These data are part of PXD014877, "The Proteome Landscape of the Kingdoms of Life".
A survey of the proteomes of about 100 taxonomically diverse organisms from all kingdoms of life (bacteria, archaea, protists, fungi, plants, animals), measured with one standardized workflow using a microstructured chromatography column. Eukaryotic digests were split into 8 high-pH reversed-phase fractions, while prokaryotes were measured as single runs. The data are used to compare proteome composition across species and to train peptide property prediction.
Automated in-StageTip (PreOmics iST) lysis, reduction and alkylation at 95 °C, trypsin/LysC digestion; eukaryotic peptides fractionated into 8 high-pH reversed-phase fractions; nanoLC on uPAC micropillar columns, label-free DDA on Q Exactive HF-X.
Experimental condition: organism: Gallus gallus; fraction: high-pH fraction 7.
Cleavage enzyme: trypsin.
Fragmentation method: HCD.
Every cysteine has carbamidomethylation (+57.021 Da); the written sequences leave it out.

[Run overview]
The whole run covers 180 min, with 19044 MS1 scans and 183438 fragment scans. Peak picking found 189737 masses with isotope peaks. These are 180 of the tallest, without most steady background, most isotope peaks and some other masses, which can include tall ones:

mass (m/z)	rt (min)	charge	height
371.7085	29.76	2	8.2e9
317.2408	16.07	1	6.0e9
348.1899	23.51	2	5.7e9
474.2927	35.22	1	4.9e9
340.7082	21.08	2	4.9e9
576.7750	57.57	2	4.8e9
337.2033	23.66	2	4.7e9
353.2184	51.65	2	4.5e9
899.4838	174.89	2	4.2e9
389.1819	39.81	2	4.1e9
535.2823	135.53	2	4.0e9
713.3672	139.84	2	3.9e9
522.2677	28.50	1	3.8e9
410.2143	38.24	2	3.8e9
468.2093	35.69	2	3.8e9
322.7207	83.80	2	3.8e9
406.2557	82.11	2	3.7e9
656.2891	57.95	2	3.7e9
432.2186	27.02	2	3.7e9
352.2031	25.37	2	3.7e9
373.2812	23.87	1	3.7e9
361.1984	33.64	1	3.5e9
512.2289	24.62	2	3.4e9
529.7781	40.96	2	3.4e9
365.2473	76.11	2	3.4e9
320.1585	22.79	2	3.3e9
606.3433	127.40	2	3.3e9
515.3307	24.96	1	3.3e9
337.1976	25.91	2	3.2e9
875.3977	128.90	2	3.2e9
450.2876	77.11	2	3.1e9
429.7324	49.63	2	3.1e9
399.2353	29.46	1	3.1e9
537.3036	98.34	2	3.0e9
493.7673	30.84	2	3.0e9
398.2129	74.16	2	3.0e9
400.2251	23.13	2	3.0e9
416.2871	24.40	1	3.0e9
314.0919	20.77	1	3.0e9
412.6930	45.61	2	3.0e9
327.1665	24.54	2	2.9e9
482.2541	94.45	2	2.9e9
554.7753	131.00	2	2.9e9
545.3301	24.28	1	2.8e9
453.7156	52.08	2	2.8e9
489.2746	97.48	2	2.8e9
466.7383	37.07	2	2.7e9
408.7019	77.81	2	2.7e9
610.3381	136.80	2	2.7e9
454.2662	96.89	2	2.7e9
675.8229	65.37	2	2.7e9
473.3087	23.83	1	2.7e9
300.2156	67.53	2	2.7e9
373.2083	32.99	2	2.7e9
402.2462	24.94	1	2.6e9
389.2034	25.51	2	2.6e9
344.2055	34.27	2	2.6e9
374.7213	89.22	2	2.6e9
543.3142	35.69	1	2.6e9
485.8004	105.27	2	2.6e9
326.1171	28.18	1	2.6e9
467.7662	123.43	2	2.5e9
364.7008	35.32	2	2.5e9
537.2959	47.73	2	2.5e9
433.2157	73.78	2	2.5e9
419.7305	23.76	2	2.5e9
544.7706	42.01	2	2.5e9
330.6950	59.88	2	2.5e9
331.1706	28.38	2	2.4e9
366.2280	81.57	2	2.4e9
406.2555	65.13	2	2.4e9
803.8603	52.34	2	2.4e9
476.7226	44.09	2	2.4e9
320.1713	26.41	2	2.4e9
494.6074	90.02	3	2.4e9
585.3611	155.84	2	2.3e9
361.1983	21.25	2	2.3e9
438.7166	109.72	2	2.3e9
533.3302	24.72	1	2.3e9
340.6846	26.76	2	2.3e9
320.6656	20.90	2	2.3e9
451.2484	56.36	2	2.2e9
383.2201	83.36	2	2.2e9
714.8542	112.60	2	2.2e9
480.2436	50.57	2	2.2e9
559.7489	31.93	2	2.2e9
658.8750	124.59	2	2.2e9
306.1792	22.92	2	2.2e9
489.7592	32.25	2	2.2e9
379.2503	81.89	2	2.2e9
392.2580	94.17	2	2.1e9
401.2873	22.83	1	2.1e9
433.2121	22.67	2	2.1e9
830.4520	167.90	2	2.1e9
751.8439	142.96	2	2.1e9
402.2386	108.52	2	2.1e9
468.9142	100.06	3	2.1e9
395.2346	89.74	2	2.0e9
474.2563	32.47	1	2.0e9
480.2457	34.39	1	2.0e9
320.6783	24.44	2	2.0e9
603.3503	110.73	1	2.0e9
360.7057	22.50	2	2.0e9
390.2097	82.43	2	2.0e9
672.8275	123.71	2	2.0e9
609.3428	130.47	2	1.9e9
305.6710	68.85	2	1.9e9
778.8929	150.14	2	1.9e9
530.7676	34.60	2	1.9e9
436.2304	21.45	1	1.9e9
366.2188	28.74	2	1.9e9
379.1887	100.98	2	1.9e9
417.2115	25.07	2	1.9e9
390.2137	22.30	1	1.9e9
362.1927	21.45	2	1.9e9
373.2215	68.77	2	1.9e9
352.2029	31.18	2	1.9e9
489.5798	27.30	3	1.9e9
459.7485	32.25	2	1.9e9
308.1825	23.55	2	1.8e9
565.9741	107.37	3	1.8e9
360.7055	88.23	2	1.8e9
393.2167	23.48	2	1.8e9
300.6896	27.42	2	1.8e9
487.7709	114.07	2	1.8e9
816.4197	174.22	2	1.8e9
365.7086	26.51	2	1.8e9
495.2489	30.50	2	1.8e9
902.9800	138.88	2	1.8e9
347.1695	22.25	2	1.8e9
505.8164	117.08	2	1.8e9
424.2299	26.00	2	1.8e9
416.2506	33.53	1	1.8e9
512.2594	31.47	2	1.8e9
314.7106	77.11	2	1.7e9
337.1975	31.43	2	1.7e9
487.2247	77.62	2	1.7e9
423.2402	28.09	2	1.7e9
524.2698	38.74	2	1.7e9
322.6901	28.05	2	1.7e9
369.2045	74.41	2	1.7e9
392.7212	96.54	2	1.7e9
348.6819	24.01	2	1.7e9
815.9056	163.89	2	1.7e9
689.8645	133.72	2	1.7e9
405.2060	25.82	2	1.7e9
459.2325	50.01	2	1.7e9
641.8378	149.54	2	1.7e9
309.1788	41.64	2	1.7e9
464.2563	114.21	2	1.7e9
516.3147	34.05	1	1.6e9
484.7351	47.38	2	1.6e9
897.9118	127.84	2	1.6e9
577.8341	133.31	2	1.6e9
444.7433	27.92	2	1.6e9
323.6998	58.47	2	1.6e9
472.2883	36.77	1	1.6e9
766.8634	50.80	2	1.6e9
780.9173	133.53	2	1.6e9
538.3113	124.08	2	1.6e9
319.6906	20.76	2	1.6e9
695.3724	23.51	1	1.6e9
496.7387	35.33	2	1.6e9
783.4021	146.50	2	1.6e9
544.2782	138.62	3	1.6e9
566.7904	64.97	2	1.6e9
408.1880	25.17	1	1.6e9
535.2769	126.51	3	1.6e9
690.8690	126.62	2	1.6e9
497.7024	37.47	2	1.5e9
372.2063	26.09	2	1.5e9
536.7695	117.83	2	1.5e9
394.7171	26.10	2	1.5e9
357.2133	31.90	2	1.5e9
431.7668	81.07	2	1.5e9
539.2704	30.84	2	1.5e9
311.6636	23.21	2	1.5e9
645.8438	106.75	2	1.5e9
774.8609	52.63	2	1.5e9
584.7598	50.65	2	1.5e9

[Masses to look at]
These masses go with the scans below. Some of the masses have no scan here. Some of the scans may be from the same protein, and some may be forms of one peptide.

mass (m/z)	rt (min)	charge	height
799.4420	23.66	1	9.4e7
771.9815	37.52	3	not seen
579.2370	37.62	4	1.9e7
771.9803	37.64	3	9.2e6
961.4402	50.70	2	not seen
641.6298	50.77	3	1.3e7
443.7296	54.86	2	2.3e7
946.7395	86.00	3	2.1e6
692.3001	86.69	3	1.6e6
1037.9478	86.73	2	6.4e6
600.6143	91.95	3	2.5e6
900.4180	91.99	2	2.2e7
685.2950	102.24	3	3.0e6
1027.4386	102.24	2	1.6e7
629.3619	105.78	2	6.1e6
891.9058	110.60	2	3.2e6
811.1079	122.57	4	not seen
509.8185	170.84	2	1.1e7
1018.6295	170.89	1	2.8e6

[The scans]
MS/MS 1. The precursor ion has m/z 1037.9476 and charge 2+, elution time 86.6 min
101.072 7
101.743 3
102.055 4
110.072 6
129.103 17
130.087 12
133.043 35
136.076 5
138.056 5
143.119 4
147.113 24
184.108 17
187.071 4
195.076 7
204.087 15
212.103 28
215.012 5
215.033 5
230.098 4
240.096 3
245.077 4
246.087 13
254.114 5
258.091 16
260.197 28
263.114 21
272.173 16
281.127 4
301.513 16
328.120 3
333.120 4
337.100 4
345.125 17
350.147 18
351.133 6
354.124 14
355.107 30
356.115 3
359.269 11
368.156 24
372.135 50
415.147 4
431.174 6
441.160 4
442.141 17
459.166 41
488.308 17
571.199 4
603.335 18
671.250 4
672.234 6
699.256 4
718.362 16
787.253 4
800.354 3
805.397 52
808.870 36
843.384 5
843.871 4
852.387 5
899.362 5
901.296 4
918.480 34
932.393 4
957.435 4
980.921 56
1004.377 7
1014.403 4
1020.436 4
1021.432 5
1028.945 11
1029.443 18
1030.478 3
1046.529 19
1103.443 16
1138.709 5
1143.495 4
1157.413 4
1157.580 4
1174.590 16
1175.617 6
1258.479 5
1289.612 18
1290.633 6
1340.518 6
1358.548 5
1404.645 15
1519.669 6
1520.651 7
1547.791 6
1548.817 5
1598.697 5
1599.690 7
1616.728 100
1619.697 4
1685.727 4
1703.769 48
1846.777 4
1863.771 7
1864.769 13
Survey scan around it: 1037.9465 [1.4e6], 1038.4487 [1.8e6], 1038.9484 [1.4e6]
Top hit: NPCSPDDDQQLSDDEVLK (almost certain, 99%)
Source protein: Zinc finger CCCH-type containing 18 (ZC3H18, A0A8V0XY26)
Explained peaks: immonium Q (101.072) | immonium E (102.055) | y1-H2O (129.103) | y1-NH3 (130.087) | immonium C(cam) (133.043) | y1 (147.113) | a2 (184.108) | b2-NH3 (195.076) | b2 (212.103) | internal DE (245.077) | internal PC (258.091) | y2 (260.197) | internal PCS (345.125) | b3-H2O (354.124) | b3-NH3 (355.107) | y3 (359.269) | b3 (372.135) | internal SPDD (415.147) | a4 (431.174) | b4-H2O (441.160) | b4-NH3 (442.141) | b4 (459.166) | y4 (488.308) | internal PDDDQ (571.199) | y5 (603.335) | b6 (671.250) | internal PCSPDD (672.234) | internal PDDDQQ (699.256) | y6 (718.362) | y14-NH3(2+) (800.354) | y7 (805.397) | y14(2+) (808.870) | y15-H2O(2+) (843.384) | y15-NH3(2+) (843.871) | y15(2+) (852.387) | b8 (901.296) | y8 (918.480) | y16(2+) (932.393) | y17(2+) (980.921) | precursor-H2O(2+) (1028.945) | precursor-NH3(2+) (1029.443) | y9 (1046.529) | b10 (1157.413) | y10-NH3 (1157.580) | y10 (1174.590) | y11 (1289.612) | b12-NH3 (1340.518) | y12 (1404.645) | y13 (1519.669) | y14-H2O (1598.697) | y14-NH3 (1599.690) | y14 (1616.728) | y15-H2O (1685.727) | y15 (1703.769) | y16-NH3 (1846.777) | y16 (1863.771) | y16 M+1 (1864.769)

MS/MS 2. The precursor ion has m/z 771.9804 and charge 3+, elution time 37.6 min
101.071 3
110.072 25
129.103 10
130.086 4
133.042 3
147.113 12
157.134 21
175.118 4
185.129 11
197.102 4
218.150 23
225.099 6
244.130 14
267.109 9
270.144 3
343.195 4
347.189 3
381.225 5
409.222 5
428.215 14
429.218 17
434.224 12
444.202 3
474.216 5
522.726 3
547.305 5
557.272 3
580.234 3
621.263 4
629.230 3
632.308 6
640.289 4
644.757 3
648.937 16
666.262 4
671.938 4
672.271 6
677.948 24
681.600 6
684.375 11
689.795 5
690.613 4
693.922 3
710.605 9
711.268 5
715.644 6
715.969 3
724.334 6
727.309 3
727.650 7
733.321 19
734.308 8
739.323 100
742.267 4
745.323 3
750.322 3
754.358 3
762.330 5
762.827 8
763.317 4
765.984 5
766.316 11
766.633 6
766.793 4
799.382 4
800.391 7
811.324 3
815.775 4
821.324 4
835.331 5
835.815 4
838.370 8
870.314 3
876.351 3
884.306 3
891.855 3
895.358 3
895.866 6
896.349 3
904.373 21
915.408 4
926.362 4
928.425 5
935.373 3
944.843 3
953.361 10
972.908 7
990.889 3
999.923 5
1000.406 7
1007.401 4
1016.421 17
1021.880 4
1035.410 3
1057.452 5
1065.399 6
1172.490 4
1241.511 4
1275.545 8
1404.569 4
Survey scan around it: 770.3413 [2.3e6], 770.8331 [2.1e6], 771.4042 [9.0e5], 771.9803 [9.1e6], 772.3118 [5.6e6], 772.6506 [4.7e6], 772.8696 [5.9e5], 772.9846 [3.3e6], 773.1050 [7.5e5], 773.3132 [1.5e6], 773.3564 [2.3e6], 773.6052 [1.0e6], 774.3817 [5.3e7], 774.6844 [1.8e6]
Top hit: ALSHGEENHS(ph)DEEDHLSEAK (almost certain, 99%)
Source protein: Zinc finger CCCH-type containing 18 (ZC3H18, A0A8V0XY26)
Explained peaks: immonium H (110.072) | y1-H2O (129.103) | y1-NH3 (130.086) | y1 (147.113) | a2 (157.134) | b2 (185.129) | internal SH-CO (197.102) | y2 (218.150) | internal SH (225.099) | y3 (347.189) | a4 (381.225) | b4 (409.222) | y4 (434.224) | b10-H3PO4(2+) (522.726) | y5 (547.305) | b11-H3PO4(2+) (580.234) | y11-H3PO4(2+) (621.263) | b11(2+) (629.230) | b12-H3PO4(2+) (644.757) | y6 (684.375) | y12-H3PO4(2+) (689.795) | y18(3+) (710.605) | b7 (724.334) | precursor-H3PO4(3+) (739.323) | precursor-H2O(3+) (765.984) | precursor-NH3(3+) (766.316) | b14-H3PO4(2+) (766.793) | y7 (799.382) | y14-H3PO4(2+) (811.324) | b14(2+) (815.775) | b15-H3PO4(2+) (835.331) | b8 (838.370) | b15(2+) (884.306) | b16-H3PO4(2+) (891.855) | y16-H3PO4(2+) (904.373) | y8 (928.425) | b17-H3PO4(2+) (935.373) | y16-NH3(2+) (944.843) | y16(2+) (953.361) | y17-H3PO4(2+) (972.908) | b18-H3PO4(2+) (999.923) | y18-H3PO4(2+) (1016.421) | y17(2+) (1021.880) | b19-H3PO4(2+) (1035.410) | y18(2+) (1065.399) | y10 (1172.490) | y11-H3PO4 (1241.511)

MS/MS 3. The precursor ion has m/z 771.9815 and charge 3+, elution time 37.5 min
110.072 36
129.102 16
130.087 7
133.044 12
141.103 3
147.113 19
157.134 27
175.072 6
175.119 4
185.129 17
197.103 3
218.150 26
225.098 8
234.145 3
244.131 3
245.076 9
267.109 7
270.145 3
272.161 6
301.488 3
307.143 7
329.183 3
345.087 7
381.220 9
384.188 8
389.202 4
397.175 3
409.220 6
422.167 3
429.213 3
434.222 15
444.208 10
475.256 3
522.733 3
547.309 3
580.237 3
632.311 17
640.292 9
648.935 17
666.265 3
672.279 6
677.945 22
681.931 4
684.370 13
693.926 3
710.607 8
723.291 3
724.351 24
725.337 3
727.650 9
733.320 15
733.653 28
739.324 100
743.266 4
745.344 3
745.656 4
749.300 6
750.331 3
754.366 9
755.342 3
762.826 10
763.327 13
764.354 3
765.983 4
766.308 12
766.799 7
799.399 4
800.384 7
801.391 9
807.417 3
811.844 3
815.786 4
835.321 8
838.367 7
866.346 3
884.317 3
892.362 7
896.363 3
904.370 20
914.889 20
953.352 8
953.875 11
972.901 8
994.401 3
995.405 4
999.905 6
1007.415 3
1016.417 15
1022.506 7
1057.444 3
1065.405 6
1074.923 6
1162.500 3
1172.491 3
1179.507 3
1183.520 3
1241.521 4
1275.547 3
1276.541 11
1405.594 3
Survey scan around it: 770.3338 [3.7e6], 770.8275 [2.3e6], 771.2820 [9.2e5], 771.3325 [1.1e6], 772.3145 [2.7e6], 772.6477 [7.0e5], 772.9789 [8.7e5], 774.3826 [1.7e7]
The same precursor as scan 2 and at about the same time. Recurring here: scan 2's y4, y5, y6, y7, y10, y16(2+), y18(2+) and y18(3+).
Top hit: ALSHGEENHS(ph)DEEDHLSEAK (almost certain, 98%)
Source protein: Zinc finger CCCH-type containing 18 (ZC3H18, A0A8V0XY26)
Explained peaks: immonium H (110.072) | y1-H2O (129.102) | y1-NH3 (130.087) | y1 (147.113) | a2 (157.134) | b2 (185.129) | internal SH-CO (197.103) | y2 (218.150) | internal SH (225.098) | internal DE (245.076) | b3 (272.161) | y3-H2O (329.183) | b4 (409.220) | y4 (434.222) | b10-H3PO4(2+) (522.733) | y5 (547.309) | b11-H3PO4(2+) (580.237) | y6 (684.370) | y18(3+) (710.607) | precursor-H3PO4(3+) (739.324) | precursor-H2O(3+) (765.983) | precursor-NH3(3+) (766.308) | b14-H3PO4(2+) (766.799) | y7 (799.399) | b14(2+) (815.786) | b15-H3PO4(2+) (835.321) | b8 (838.367) | b15(2+) (884.317) | y16-H3PO4(2+) (904.370) | y16(2+) (953.352) | y17-H3PO4(2+) (972.901) | b18-H3PO4(2+) (999.905) | y18-H3PO4(2+) (1016.417) | y18(2+) (1065.405) | y10 (1172.491) | y11-H3PO4 (1241.521)

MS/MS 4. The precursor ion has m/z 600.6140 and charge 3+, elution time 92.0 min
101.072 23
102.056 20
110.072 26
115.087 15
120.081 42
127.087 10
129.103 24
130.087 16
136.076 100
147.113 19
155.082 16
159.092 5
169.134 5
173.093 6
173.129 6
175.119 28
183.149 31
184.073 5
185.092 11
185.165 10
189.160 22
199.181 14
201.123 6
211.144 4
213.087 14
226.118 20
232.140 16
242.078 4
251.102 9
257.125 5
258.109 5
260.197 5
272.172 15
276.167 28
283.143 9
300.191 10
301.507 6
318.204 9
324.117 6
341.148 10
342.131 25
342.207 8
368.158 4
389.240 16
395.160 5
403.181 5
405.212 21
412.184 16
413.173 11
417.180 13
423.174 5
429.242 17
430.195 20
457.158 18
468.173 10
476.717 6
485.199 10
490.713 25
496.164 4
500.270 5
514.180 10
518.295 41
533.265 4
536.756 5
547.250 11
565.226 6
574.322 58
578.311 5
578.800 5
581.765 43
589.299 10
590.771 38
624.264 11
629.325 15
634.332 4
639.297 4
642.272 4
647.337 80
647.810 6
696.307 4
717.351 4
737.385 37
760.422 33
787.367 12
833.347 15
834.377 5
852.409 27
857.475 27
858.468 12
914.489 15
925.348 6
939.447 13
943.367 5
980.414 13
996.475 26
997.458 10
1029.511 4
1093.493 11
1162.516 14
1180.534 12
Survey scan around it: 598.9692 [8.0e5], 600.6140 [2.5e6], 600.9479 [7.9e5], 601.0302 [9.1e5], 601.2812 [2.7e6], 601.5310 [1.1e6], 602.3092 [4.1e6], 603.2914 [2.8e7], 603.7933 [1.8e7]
Top hit: QETAPDEDGPIELETR (almost certain, 99%)
Source protein: E3 ubiquitin-protein ligase Arkadia N-terminal domain-containing protein (CZH18ORF25, A0A8V0YG14)
Explained peaks: a1 (101.072) | immonium E (102.056) | y1 (175.119) | b2 (258.109) | y2 (276.167) | b3-H2O (341.148) | b3-NH3 (342.131) | y3 (405.212) | b4-H2O (412.184) | b4-NH3 (413.173) | y7(2+) (429.242) | b4 (430.195) | internal PDED (457.158) | internal PDEDG (514.180) | y4 (518.295) | b6-H2O (624.264) | y5-H2O (629.325) | b6 (642.272) | y5 (647.337) | y6 (760.422) | y7 (857.475) | y8 (914.489) | b9-H2O (925.348) | b9 (943.367)

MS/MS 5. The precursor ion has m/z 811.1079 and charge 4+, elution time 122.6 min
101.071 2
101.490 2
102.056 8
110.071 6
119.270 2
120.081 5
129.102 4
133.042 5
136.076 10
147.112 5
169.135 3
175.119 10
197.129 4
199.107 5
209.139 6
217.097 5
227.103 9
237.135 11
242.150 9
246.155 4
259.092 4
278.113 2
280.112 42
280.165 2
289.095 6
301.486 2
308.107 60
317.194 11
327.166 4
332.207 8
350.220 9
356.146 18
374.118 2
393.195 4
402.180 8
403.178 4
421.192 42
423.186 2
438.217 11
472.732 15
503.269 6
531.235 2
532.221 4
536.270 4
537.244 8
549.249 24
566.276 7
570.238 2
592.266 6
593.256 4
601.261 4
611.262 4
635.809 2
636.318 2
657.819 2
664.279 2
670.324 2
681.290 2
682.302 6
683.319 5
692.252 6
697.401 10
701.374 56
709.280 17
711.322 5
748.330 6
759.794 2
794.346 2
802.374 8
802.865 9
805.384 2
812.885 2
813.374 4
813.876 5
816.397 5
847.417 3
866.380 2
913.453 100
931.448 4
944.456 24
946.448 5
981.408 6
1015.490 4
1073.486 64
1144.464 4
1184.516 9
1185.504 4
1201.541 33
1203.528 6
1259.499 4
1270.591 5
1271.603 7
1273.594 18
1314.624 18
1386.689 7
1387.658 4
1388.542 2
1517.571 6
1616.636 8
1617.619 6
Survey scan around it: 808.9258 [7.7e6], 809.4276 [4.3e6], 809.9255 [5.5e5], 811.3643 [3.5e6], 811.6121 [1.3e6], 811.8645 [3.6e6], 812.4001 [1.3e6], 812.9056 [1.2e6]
Top hit: ELDEHELDYDEEVPEEPSAAPVEEDVEK (highly likely, 90%)
Source protein: Zinc finger CCCH-type containing 18 (ZC3H18, A0A8V0XY26)
Explained peaks: a1 (102.056) | immonium H (110.071) | y1-H2O (129.102) | immonium Y (136.076) | y1 (147.112) | y8(2+) (472.732) | y12(2+) (635.809) | y6 (748.330) | y15(2+) (813.374) | y15(2+) M+1 (813.876) | b7 (866.380) | y8 (944.456) | b8 (981.408) | y9 (1015.490) | b9 (1144.464) | b10 (1259.499) | y12 (1270.591) | y12 M+1 (1271.603) | b11 (1388.542) | b12 (1517.571) | b13 (1616.636)

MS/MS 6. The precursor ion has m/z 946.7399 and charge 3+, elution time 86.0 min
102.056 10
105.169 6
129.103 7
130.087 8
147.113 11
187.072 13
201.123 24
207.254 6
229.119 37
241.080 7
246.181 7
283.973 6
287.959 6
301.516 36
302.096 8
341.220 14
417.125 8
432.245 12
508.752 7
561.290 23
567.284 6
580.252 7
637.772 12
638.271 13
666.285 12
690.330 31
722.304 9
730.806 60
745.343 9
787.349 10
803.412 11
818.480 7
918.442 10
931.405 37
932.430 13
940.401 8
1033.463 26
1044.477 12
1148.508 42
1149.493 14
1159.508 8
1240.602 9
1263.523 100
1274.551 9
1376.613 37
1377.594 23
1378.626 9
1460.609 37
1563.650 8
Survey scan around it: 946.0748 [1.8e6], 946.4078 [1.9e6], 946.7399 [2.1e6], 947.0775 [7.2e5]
Top hit: KKEEDDGEIDDGEIDDDDLEEGEVK at M+2 (almost certain, 99%)
Source protein: Zinc finger CCCH-type containing 18 (ZC3H18, A0A8V0XY26)
Explained peaks: immonium E (102.056) | b2(2+) (129.103) | y1-NH3 (130.087) | y1 (147.113) | internal GE (187.072) | internal ID-CO (201.123) | internal ID (229.119) | y2 (246.181) | internal DGE (302.096) | internal EDDG (417.125) | y4 (432.245) | y5 (561.290) | b10(2+) (580.252) | b11(2+) (637.772) | b11(2+) M+1 (638.271) | b12(2+) (666.285) | y6 (690.330) | b13-NH3(2+) (722.304) | b13(2+) (730.806) | b6 (745.343) | b14(2+) (787.349) | y7 (803.412) | y8 (918.442) | b8 (931.405) | precursor-NH3(3+) (940.401) | y9 (1033.463) | b9 (1044.477) | y10 (1148.508) | b10 (1159.508) | y11 (1263.523) | b11 (1274.551) | y12 (1376.613) | b13 (1460.609)

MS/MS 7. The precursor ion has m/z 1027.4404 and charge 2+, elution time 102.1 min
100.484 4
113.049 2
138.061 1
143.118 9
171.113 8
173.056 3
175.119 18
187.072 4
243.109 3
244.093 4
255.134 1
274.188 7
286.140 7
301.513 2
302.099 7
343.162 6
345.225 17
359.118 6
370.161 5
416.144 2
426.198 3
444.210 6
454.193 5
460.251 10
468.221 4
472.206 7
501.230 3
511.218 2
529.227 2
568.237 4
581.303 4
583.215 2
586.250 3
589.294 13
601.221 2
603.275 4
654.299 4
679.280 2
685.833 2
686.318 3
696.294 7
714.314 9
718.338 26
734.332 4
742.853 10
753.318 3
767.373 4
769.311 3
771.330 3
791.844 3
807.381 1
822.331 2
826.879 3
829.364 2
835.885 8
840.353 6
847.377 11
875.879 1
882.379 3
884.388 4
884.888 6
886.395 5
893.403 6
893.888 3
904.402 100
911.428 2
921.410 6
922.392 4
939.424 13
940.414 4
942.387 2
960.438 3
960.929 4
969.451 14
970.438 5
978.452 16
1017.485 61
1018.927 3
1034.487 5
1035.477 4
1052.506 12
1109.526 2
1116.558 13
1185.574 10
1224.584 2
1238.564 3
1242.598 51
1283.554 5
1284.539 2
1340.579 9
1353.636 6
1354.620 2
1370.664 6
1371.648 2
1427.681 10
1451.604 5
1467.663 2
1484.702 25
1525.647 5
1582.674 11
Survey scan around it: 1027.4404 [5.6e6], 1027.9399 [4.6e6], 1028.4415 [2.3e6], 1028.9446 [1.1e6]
Top hit: GLDGEGGQGS(ph)VLGEEEDAVR (almost certain, 99%)
Source protein: Zinc finger CCCH-type containing 18 (ZC3H18, A0A8V0XY26)
Explained peaks: a2 (143.118) | b2 (171.113) | internal DG (173.056) | y1 (175.119) | internal GE (187.072) | internal GGQ (243.109) | internal GEG (244.093) | y2 (274.188) | b3 (286.140) | internal DGE (302.099) | b4 (343.162) | y3 (345.225) | internal DGEG (359.118) | a5 (444.210) | b5-H2O (454.193) | y4 (460.251) | b5 (472.206) | a6 (501.230) | b6-H2O (511.218) | b6 (529.227) | b7-H2O (568.237) | b7 (586.250) | y5 (589.294) | y13-H3PO4(2+) (685.833) | b8-H2O (696.294) | b8 (714.314) | y6 (718.338) | y15-H3PO4(2+) (742.853) | b9-H2O (753.318) | b9 (771.330) | y15(2+) (791.844) | y16-H3PO4(2+) (807.381) | y7-H2O (829.364) | y17-H3PO4(2+) (835.885) | b10-H3PO4 (840.353) | y7 (847.377) | y17-H2O(2+) (875.879) | y8-H2O (886.395) | y18-H3PO4(2+) (893.403) | y8 (904.402) | b11-H3PO4 (939.424) | y18(2+) (942.387) | precursor-H3PO4(2+) (978.452) | y9 (1017.485) | precursor-NH3(2+) (1018.927) | b12-H3PO4 (1052.506) | b13-H3PO4 (1109.526) | y10 (1116.558) | y11-H3PO4 (1185.574) | b14-H3PO4 (1238.564) | y12-H3PO4 (1242.598) | y11 (1283.554) | y12 (1340.579) | y13-H3PO4 (1370.664) | y14-H3PO4 (1427.681) | y13-NH3 (1451.604) | y15-H3PO4 (1484.702) | y14 (1525.647) | y15 (1582.674)

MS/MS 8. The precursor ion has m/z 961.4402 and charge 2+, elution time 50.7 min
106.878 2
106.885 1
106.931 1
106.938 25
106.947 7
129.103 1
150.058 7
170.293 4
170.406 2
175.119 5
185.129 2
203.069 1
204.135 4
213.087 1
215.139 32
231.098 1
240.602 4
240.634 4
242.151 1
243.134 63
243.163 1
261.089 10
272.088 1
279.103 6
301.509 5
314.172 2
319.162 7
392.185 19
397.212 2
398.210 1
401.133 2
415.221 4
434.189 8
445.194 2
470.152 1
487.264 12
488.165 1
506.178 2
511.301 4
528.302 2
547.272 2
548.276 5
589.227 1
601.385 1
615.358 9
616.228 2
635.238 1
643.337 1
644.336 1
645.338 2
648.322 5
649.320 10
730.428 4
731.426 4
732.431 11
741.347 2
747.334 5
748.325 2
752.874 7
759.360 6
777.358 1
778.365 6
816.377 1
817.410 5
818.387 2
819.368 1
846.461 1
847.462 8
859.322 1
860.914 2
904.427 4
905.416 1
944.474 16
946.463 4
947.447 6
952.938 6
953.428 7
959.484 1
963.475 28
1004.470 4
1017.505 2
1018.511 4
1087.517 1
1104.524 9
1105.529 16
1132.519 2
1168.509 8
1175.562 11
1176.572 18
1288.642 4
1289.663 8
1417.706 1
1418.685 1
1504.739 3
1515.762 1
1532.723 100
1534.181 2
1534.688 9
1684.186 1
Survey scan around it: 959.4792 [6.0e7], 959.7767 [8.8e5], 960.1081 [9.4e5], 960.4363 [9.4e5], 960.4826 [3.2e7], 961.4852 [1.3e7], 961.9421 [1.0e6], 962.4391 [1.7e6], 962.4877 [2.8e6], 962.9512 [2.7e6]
Top hit: DSSESQLASAESDKPTGGR (highly likely, 90%)
Source protein: E3 ubiquitin-protein ligase Arkadia N-terminal domain-containing protein (CZH18ORF25, A0A8V0YG14)
Explained peaks: y1 (175.119) | b2 (203.069) | b3-H2O (272.088) | b4-H2O (401.133) | y5 (487.264) | b5-H2O (488.165) | b5 (506.178) | y6 (615.358) | b6-H2O (616.228) | y8 (817.410) | y9 (946.463) | precursor-NH3(2+) (952.938) | y10 (1017.505) | y11-NH3 (1087.517) | y11 (1104.524) | y12 (1175.562) | y13 (1288.642)

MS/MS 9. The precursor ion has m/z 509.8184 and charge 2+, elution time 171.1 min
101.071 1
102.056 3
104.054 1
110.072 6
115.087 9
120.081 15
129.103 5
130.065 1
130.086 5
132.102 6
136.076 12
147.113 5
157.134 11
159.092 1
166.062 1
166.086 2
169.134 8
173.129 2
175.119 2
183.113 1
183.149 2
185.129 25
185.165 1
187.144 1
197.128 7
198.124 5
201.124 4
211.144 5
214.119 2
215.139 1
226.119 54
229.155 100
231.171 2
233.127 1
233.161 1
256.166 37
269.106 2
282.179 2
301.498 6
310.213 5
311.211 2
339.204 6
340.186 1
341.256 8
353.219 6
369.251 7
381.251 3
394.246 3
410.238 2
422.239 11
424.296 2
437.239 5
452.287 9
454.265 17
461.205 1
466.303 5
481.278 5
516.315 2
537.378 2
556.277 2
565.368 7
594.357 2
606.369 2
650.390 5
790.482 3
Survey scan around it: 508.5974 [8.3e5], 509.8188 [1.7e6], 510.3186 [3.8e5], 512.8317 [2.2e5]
Top hit: LAALPVPQPL (almost certain, 99%)
Source protein: Zinc finger CCCH-type containing 18 (ZC3H18, A0A8V0XY26)
Explained peaks: immonium Q (101.071) | y1 (132.102) | a2 (157.134) | internal PV-CO (169.134) | b2 (185.129) | internal PV (197.128) | internal PQ-CO (198.124) | y2-H2O (211.144) | internal PQ (226.119) | y2 (229.155) | b3 (256.166) | internal ALP (282.179) | internal LPV (310.213) | y3-H2O (339.204) | y3-NH3 (340.186) | a4 (341.256) | internal AALP (353.219) | b4 (369.251) | internal ALPV (381.251) | internal PVPQ (422.239) | y4-NH3 (437.239) | y4 (454.265) | b5 (466.303) | a6 (537.378) | b6 (565.368) | y6 (650.390) | b8 (790.482)

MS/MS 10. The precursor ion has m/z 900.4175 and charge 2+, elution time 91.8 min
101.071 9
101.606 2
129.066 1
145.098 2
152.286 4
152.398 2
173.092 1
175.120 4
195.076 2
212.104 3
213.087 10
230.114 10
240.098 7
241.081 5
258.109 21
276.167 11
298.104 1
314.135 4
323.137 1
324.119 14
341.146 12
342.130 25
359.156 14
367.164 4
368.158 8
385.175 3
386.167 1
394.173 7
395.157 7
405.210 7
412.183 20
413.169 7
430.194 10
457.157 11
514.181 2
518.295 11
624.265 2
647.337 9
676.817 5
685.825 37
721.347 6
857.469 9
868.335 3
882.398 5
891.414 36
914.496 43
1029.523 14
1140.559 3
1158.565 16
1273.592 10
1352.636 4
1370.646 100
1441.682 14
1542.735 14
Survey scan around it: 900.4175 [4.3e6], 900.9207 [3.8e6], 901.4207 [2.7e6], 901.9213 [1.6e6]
Same neutral mass as scan 4, at another charge and at about the same time. The peaks in common include scan 4's b4, y1, y2, y3, y4, y5, y7 and y8.
Top hit: QETAPDEDGPIELETR (almost certain, 99%)
Source protein: E3 ubiquitin-protein ligase Arkadia N-terminal domain-containing protein (CZH18ORF25, A0A8V0YG14)
Explained peaks: a1 (101.071) | internal TA-CO (145.098) | internal TA (173.092) | y1 (175.120) | internal PD (213.087) | a2 (230.114) | b2-H2O (240.098) | b2-NH3 (241.081) | b2 (258.109) | y2 (276.167) | b3-H2O (341.146) | b3-NH3 (342.130) | b3 (359.156) | internal TAPD (385.175) | y3 (405.210) | b4-H2O (412.183) | b4-NH3 (413.169) | b4 (430.194) | internal PDED (457.157) | internal PDEDG (514.181) | y4 (518.295) | b6-H2O (624.265) | y5 (647.337) | y12-H2O(2+) (676.817) | y12(2+) (685.825) | y13(2+) (721.347) | y7 (857.469) | b8-H2O (868.335) | precursor-H2O(2+) (891.414) | y8 (914.496) | y9 (1029.523) | y10-H2O (1140.559) | y10 (1158.565) | y11 (1273.592) | y12-H2O (1352.636) | y12 (1370.646) | y13 (1441.682) | y14 (1542.735)

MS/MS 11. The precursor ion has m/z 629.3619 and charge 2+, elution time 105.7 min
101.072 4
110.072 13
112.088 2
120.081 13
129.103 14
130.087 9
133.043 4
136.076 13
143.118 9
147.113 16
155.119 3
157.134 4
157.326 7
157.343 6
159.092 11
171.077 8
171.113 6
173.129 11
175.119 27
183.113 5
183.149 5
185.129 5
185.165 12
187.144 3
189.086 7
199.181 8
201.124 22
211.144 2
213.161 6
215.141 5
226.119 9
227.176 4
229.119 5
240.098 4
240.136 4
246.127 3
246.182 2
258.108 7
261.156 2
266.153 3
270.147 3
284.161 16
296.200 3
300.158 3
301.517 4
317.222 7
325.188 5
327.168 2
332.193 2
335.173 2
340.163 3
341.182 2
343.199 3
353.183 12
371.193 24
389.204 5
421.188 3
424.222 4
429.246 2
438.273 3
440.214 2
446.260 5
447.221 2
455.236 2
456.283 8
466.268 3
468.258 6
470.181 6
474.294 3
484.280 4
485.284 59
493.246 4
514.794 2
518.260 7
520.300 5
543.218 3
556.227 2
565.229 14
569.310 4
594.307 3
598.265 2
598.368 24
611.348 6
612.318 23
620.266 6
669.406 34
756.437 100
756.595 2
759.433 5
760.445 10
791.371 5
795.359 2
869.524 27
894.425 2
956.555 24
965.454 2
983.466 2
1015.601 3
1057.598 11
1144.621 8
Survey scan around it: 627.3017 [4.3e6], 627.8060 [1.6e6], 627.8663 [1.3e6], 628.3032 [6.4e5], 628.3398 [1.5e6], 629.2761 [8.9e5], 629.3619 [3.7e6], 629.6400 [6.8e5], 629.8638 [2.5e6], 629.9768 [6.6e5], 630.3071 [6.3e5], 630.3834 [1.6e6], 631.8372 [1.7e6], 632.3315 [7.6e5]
Top hit: LSTSLSALPAAAR (almost certain, 99%)
Source protein: Phosphoenolpyruvate carboxykinase [GTP], mitochondrial (PCK2, P21642)
Explained peaks: immonium R-NH3 (112.088) | internal AL-CO (157.134) | internal ST-H2O (171.077) | a2 (173.129) | y1 (175.119) | b2-H2O (183.113) | internal LP-CO (183.149) | internal AL (185.129) | internal ST (189.086) | b2 (201.124) | internal LP (211.144) | internal PAA (240.136) | b3-H2O (284.161) | b4-H2O (371.193) | b4 (389.204) | y5-NH3 (468.258) | b5-H2O (484.280) | y5 (485.284) | y11-H2O(2+) (520.300) | y6 (598.368) | y7 (669.406) | y8 (756.437) | y9 (869.524) | y10 (956.555) | y11 (1057.598)
Likely also present: VAWVSHDSTLCLADANK, charge 3, m/z 629.64; its peaks: y1 (147.113) | b2 (171.113) | y2 (261.156) | y3 (332.193) | y4 (447.221) | y5 (518.260) | y7 (791.371) | b9 (983.466)

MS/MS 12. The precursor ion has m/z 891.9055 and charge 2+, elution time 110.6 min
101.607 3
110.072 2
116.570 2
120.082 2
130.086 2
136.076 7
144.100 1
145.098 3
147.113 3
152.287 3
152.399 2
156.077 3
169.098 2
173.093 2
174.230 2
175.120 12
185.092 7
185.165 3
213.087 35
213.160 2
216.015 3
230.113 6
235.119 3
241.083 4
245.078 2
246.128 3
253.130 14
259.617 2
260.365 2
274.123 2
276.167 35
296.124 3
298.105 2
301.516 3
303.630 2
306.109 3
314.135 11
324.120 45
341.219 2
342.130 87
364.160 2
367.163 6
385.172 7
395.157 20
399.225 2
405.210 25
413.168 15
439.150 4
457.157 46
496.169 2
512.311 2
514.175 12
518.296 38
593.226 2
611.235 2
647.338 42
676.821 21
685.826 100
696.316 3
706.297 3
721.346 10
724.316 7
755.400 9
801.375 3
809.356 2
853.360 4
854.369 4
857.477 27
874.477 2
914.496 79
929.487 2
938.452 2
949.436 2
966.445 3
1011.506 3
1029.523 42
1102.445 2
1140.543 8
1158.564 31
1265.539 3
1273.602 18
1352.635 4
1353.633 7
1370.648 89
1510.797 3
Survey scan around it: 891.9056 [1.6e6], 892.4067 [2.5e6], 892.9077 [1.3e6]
Against scan 4, this peptide measures about 17.02 Da lighter. Shared peaks include that scan's y1, y2, y3, y4, y5, y7 and y8. Moved by the same mass: scan 4's b2 to 241.083, b4 to 413.168.
Top hit: (pyro)-QETAPDEDGPIELETR (almost certain, 99%)
Source protein: E3 ubiquitin-protein ligase Arkadia N-terminal domain-containing protein (CZH18ORF25, A0A8V0YG14)
Explained peaks: internal TA-CO (145.098) | internal AP (169.098) | internal TA (173.093) | y1 (175.120) | a2 (213.087) | b2 (241.083) | internal DE (245.078) | y2 (276.167) | a3 (314.135) | b3-H2O (324.120) | b3 (342.130) | a4 (385.172) | b4-H2O (395.157) | y3 (405.210) | b4 (413.168) | internal PDED (457.157) | y4 (518.296) | internal PDEDGP (611.235) | y5 (647.338) | y12-H2O(2+) (676.821) | y12(2+) (685.826) | y13(2+) (721.346) | y7 (857.477) | y8 (914.496) | y9-H2O (1011.506) | y9 (1029.523) | y10 (1158.564) | y11 (1273.602) | y12-H2O (1352.635) | y12-NH3 (1353.633) | y12 (1370.648)

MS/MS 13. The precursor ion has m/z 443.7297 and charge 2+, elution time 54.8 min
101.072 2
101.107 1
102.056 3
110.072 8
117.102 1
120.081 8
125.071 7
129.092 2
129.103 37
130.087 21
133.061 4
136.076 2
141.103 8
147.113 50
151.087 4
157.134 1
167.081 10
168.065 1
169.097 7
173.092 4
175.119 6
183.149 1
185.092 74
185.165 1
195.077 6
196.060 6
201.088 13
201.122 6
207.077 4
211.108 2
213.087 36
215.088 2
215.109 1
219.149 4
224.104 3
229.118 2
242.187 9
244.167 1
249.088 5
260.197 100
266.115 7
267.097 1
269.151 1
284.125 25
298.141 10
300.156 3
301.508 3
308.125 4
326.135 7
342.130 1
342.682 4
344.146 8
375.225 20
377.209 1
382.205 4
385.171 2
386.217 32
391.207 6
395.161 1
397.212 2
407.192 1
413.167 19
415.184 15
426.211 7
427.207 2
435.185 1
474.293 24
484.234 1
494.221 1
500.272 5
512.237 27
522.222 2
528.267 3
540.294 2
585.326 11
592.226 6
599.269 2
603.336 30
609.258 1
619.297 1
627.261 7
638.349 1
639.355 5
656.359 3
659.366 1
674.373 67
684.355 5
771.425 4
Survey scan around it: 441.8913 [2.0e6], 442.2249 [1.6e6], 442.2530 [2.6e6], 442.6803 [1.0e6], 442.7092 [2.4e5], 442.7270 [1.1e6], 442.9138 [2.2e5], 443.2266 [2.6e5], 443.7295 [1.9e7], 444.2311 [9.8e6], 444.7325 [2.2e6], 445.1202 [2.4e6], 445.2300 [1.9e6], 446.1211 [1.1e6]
Top hit: DPAEVDIK (almost certain, 99%)
Source protein: Zinc finger CCCH-type containing 18 (ZC3H18, A0A8V0XY26)
Explained peaks: immonium K (101.107) | immonium E (102.056) | y1-H2O (129.103) | y1-NH3 (130.087) | internal PA-CO (141.103) | y1 (147.113) | internal PA (169.097) | internal AE-CO (173.092) | a2 (185.092) | b2-H2O (195.077) | internal AE (201.088) | internal EV-CO (201.122) | internal EV-H2O (211.108) | b2 (213.087) | internal EV (229.118) | y2-H2O (242.187) | y2 (260.197) | b3-H2O (266.115) | b3 (284.125) | internal PAE (298.141) | internal AEV (300.156) | internal EVD-H2O (326.135) | internal EVD (344.146) | y3 (375.225) | y7-H2O(2+) (377.209) | a4 (385.171) | y7(2+) (386.217) | b4-H2O (395.161) | internal PAEV (397.212) | b4 (413.167) | internal AEVD (415.184) | y4 (474.293) | b5-H2O (494.221) | b5 (512.237) | y5-H2O (585.326) | a6 (599.269) | y5 (603.336) | b6-H2O (609.258) | b6 (627.261) | y6-H2O (656.359) | y6 (674.373) | y7 (771.425)

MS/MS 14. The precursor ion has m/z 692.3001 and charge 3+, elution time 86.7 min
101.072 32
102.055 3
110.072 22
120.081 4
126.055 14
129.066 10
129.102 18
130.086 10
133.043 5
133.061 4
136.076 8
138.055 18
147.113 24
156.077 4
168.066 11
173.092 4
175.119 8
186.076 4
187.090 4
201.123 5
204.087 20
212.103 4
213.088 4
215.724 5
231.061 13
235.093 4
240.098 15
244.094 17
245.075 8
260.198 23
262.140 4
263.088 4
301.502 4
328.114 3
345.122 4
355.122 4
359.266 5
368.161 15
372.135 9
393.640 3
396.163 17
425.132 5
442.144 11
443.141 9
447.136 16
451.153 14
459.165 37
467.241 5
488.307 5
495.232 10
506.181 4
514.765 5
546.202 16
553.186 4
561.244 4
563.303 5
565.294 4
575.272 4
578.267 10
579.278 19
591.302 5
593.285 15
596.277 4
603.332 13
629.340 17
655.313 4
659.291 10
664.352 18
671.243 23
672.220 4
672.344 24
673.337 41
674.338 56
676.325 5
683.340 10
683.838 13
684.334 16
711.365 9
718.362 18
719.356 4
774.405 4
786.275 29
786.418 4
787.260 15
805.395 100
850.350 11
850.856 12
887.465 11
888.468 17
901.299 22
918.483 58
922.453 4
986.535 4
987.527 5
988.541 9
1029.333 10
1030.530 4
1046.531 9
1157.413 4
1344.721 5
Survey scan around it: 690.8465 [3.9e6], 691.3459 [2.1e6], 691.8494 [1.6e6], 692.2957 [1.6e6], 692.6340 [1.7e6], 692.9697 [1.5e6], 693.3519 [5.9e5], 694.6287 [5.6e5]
Same neutral mass as scan 1, in a different charge state and at about the same time. Recurring here: scan 1's y2, y3, y4, y5, y6, y7, y8 and y9.
Top hit: NPCSPDDDQQLSDDEVLK (almost certain, 99%)
Source protein: Zinc finger CCCH-type containing 18 (ZC3H18, A0A8V0XY26)
Explained peaks: immonium Q (101.072) | immonium E (102.055) | y1-H2O (129.102) | y1-NH3 (130.086) | immonium C(cam) (133.043) | y1 (147.113) | b2 (212.103) | y2 (260.198) | internal PDD (328.114) | internal PCS (345.122) | y3 (359.266) | b3 (372.135) | b4-NH3 (442.144) | internal PDDD (443.141) | internal SDDE (447.136) | b4 (459.165) | y4 (488.307) | y9-H2O(2+) (514.765) | y5 (603.332) | b6 (671.243) | y6 (718.362) | b7 (786.275) | y7 (805.395) | b8 (901.299) | y8 (918.483) | y9 (1046.531) | b10 (1157.413)

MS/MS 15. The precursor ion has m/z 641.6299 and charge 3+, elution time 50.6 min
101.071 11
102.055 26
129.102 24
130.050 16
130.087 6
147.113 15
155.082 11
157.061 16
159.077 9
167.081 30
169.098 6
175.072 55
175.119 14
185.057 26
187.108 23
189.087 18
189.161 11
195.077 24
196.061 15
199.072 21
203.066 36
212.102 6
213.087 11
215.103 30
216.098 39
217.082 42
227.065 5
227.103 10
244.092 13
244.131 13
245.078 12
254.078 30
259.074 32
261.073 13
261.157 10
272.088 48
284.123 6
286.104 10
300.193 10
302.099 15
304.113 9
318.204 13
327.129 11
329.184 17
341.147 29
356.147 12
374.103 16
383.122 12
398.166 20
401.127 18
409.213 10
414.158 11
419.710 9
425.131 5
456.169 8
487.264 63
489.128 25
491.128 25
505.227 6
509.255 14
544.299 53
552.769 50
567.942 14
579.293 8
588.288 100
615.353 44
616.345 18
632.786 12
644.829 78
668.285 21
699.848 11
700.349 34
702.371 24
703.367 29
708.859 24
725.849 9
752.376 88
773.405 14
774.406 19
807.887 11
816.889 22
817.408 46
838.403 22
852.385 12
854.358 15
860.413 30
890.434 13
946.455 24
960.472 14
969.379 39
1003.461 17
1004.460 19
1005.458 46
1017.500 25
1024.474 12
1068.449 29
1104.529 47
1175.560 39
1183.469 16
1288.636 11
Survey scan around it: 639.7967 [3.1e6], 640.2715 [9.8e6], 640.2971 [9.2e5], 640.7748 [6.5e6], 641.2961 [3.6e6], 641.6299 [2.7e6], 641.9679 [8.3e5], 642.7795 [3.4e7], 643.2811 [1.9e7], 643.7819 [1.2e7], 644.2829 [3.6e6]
Top hit: DSSESQLASAESDKPTGGR at M+1 (almost certain, 99%)
Source protein: E3 ubiquitin-protein ligase Arkadia N-terminal domain-containing protein (CZH18ORF25, A0A8V0YG14)
Explained peaks: immonium Q (101.071) | immonium E (102.055) | internal AS (159.077) | a2 (175.072) | y1 (175.119) | b2-H2O (185.057) | internal SE-CO (189.087) | internal SE-H2O (199.072) | b2 (203.066) | internal SQ (216.098) | internal SE (217.082) | y5(2+) (244.131) | b3-H2O (272.088) | internal SSE-H2O (286.104) | internal SSE (304.113) | internal SQL (329.184) | b4-H2O (401.127) | y8(2+) (409.213) | y5 (487.264) | y10(2+) (509.255) | y11(2+) (552.769) | y12(2+) (588.288) | y6 (615.353) | y13(2+) (644.829) | y14-H2O(2+) (699.848) | y14-NH3(2+) (700.349) | y14(2+) (708.859) | y15(2+) (752.376) | y16-H2O(2+) (807.887) | y16(2+) (816.889) | y8 (817.408) | y17(2+) (860.413) | y9 (946.455) | y10 (1017.500) | y11 (1104.529) | y12 (1175.560) | y13 (1288.636)

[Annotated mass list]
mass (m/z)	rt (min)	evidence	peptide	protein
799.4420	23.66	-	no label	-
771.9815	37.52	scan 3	ALSHGEENHS(ph)DEEDHLSEAK	ZC3H18
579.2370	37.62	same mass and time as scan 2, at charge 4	ALSHGEENHS(ph)DEEDHLSEAK	ZC3H18
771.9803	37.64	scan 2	ALSHGEENHS(ph)DEEDHLSEAK	ZC3H18
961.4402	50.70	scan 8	DSSESQLASAESDKPTGGR	CZH18ORF25
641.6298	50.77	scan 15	DSSESQLASAESDKPTGGR at M+1	CZH18ORF25
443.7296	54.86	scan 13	DPAEVDIK	ZC3H18
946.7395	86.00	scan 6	KKEEDDGEIDDGEIDDDDLEEGEVK at M+2	ZC3H18
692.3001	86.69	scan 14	NPCSPDDDQQLSDDEVLK	ZC3H18
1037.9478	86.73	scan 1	NPCSPDDDQQLSDDEVLK	ZC3H18
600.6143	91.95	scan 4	QETAPDEDGPIELETR	CZH18ORF25
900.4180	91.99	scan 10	QETAPDEDGPIELETR	CZH18ORF25
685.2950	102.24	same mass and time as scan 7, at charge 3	GLDGEGGQGS(ph)VLGEEEDAVR	ZC3H18
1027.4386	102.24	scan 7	GLDGEGGQGS(ph)VLGEEEDAVR	ZC3H18
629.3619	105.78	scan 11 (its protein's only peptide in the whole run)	LSTSLSALPAAAR	PCK2 (rests on one peptide)
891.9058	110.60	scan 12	(pyro)-QETAPDEDGPIELETR	CZH18ORF25
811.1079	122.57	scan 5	ELDEHELDYDEEVPEEPSAAPVEEDVEK	ZC3H18
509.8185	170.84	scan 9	LAALPVPQPL	ZC3H18
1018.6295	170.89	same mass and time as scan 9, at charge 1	LAALPVPQPL	ZC3H18

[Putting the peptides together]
- Scans 1, 2, 3, 5, 6, 7, 9, 13 and 14: 7 peptides of Zinc finger CCCH-type containing 18 (ZC3H18, A0A8V0XY26). These scans cover residues 10-27, 34-73, 113-140, 180-204, 354-361 and 654-663 of its 992 residues.
- Scans 4, 8, 10, 12 and 15: 2 peptides of E3 ubiquitin-protein ligase Arkadia N-terminal domain-containing protein (CZH18ORF25, A0A8V0YG14). These scans cover residues 25-40 and 68-86 of its 424 residues.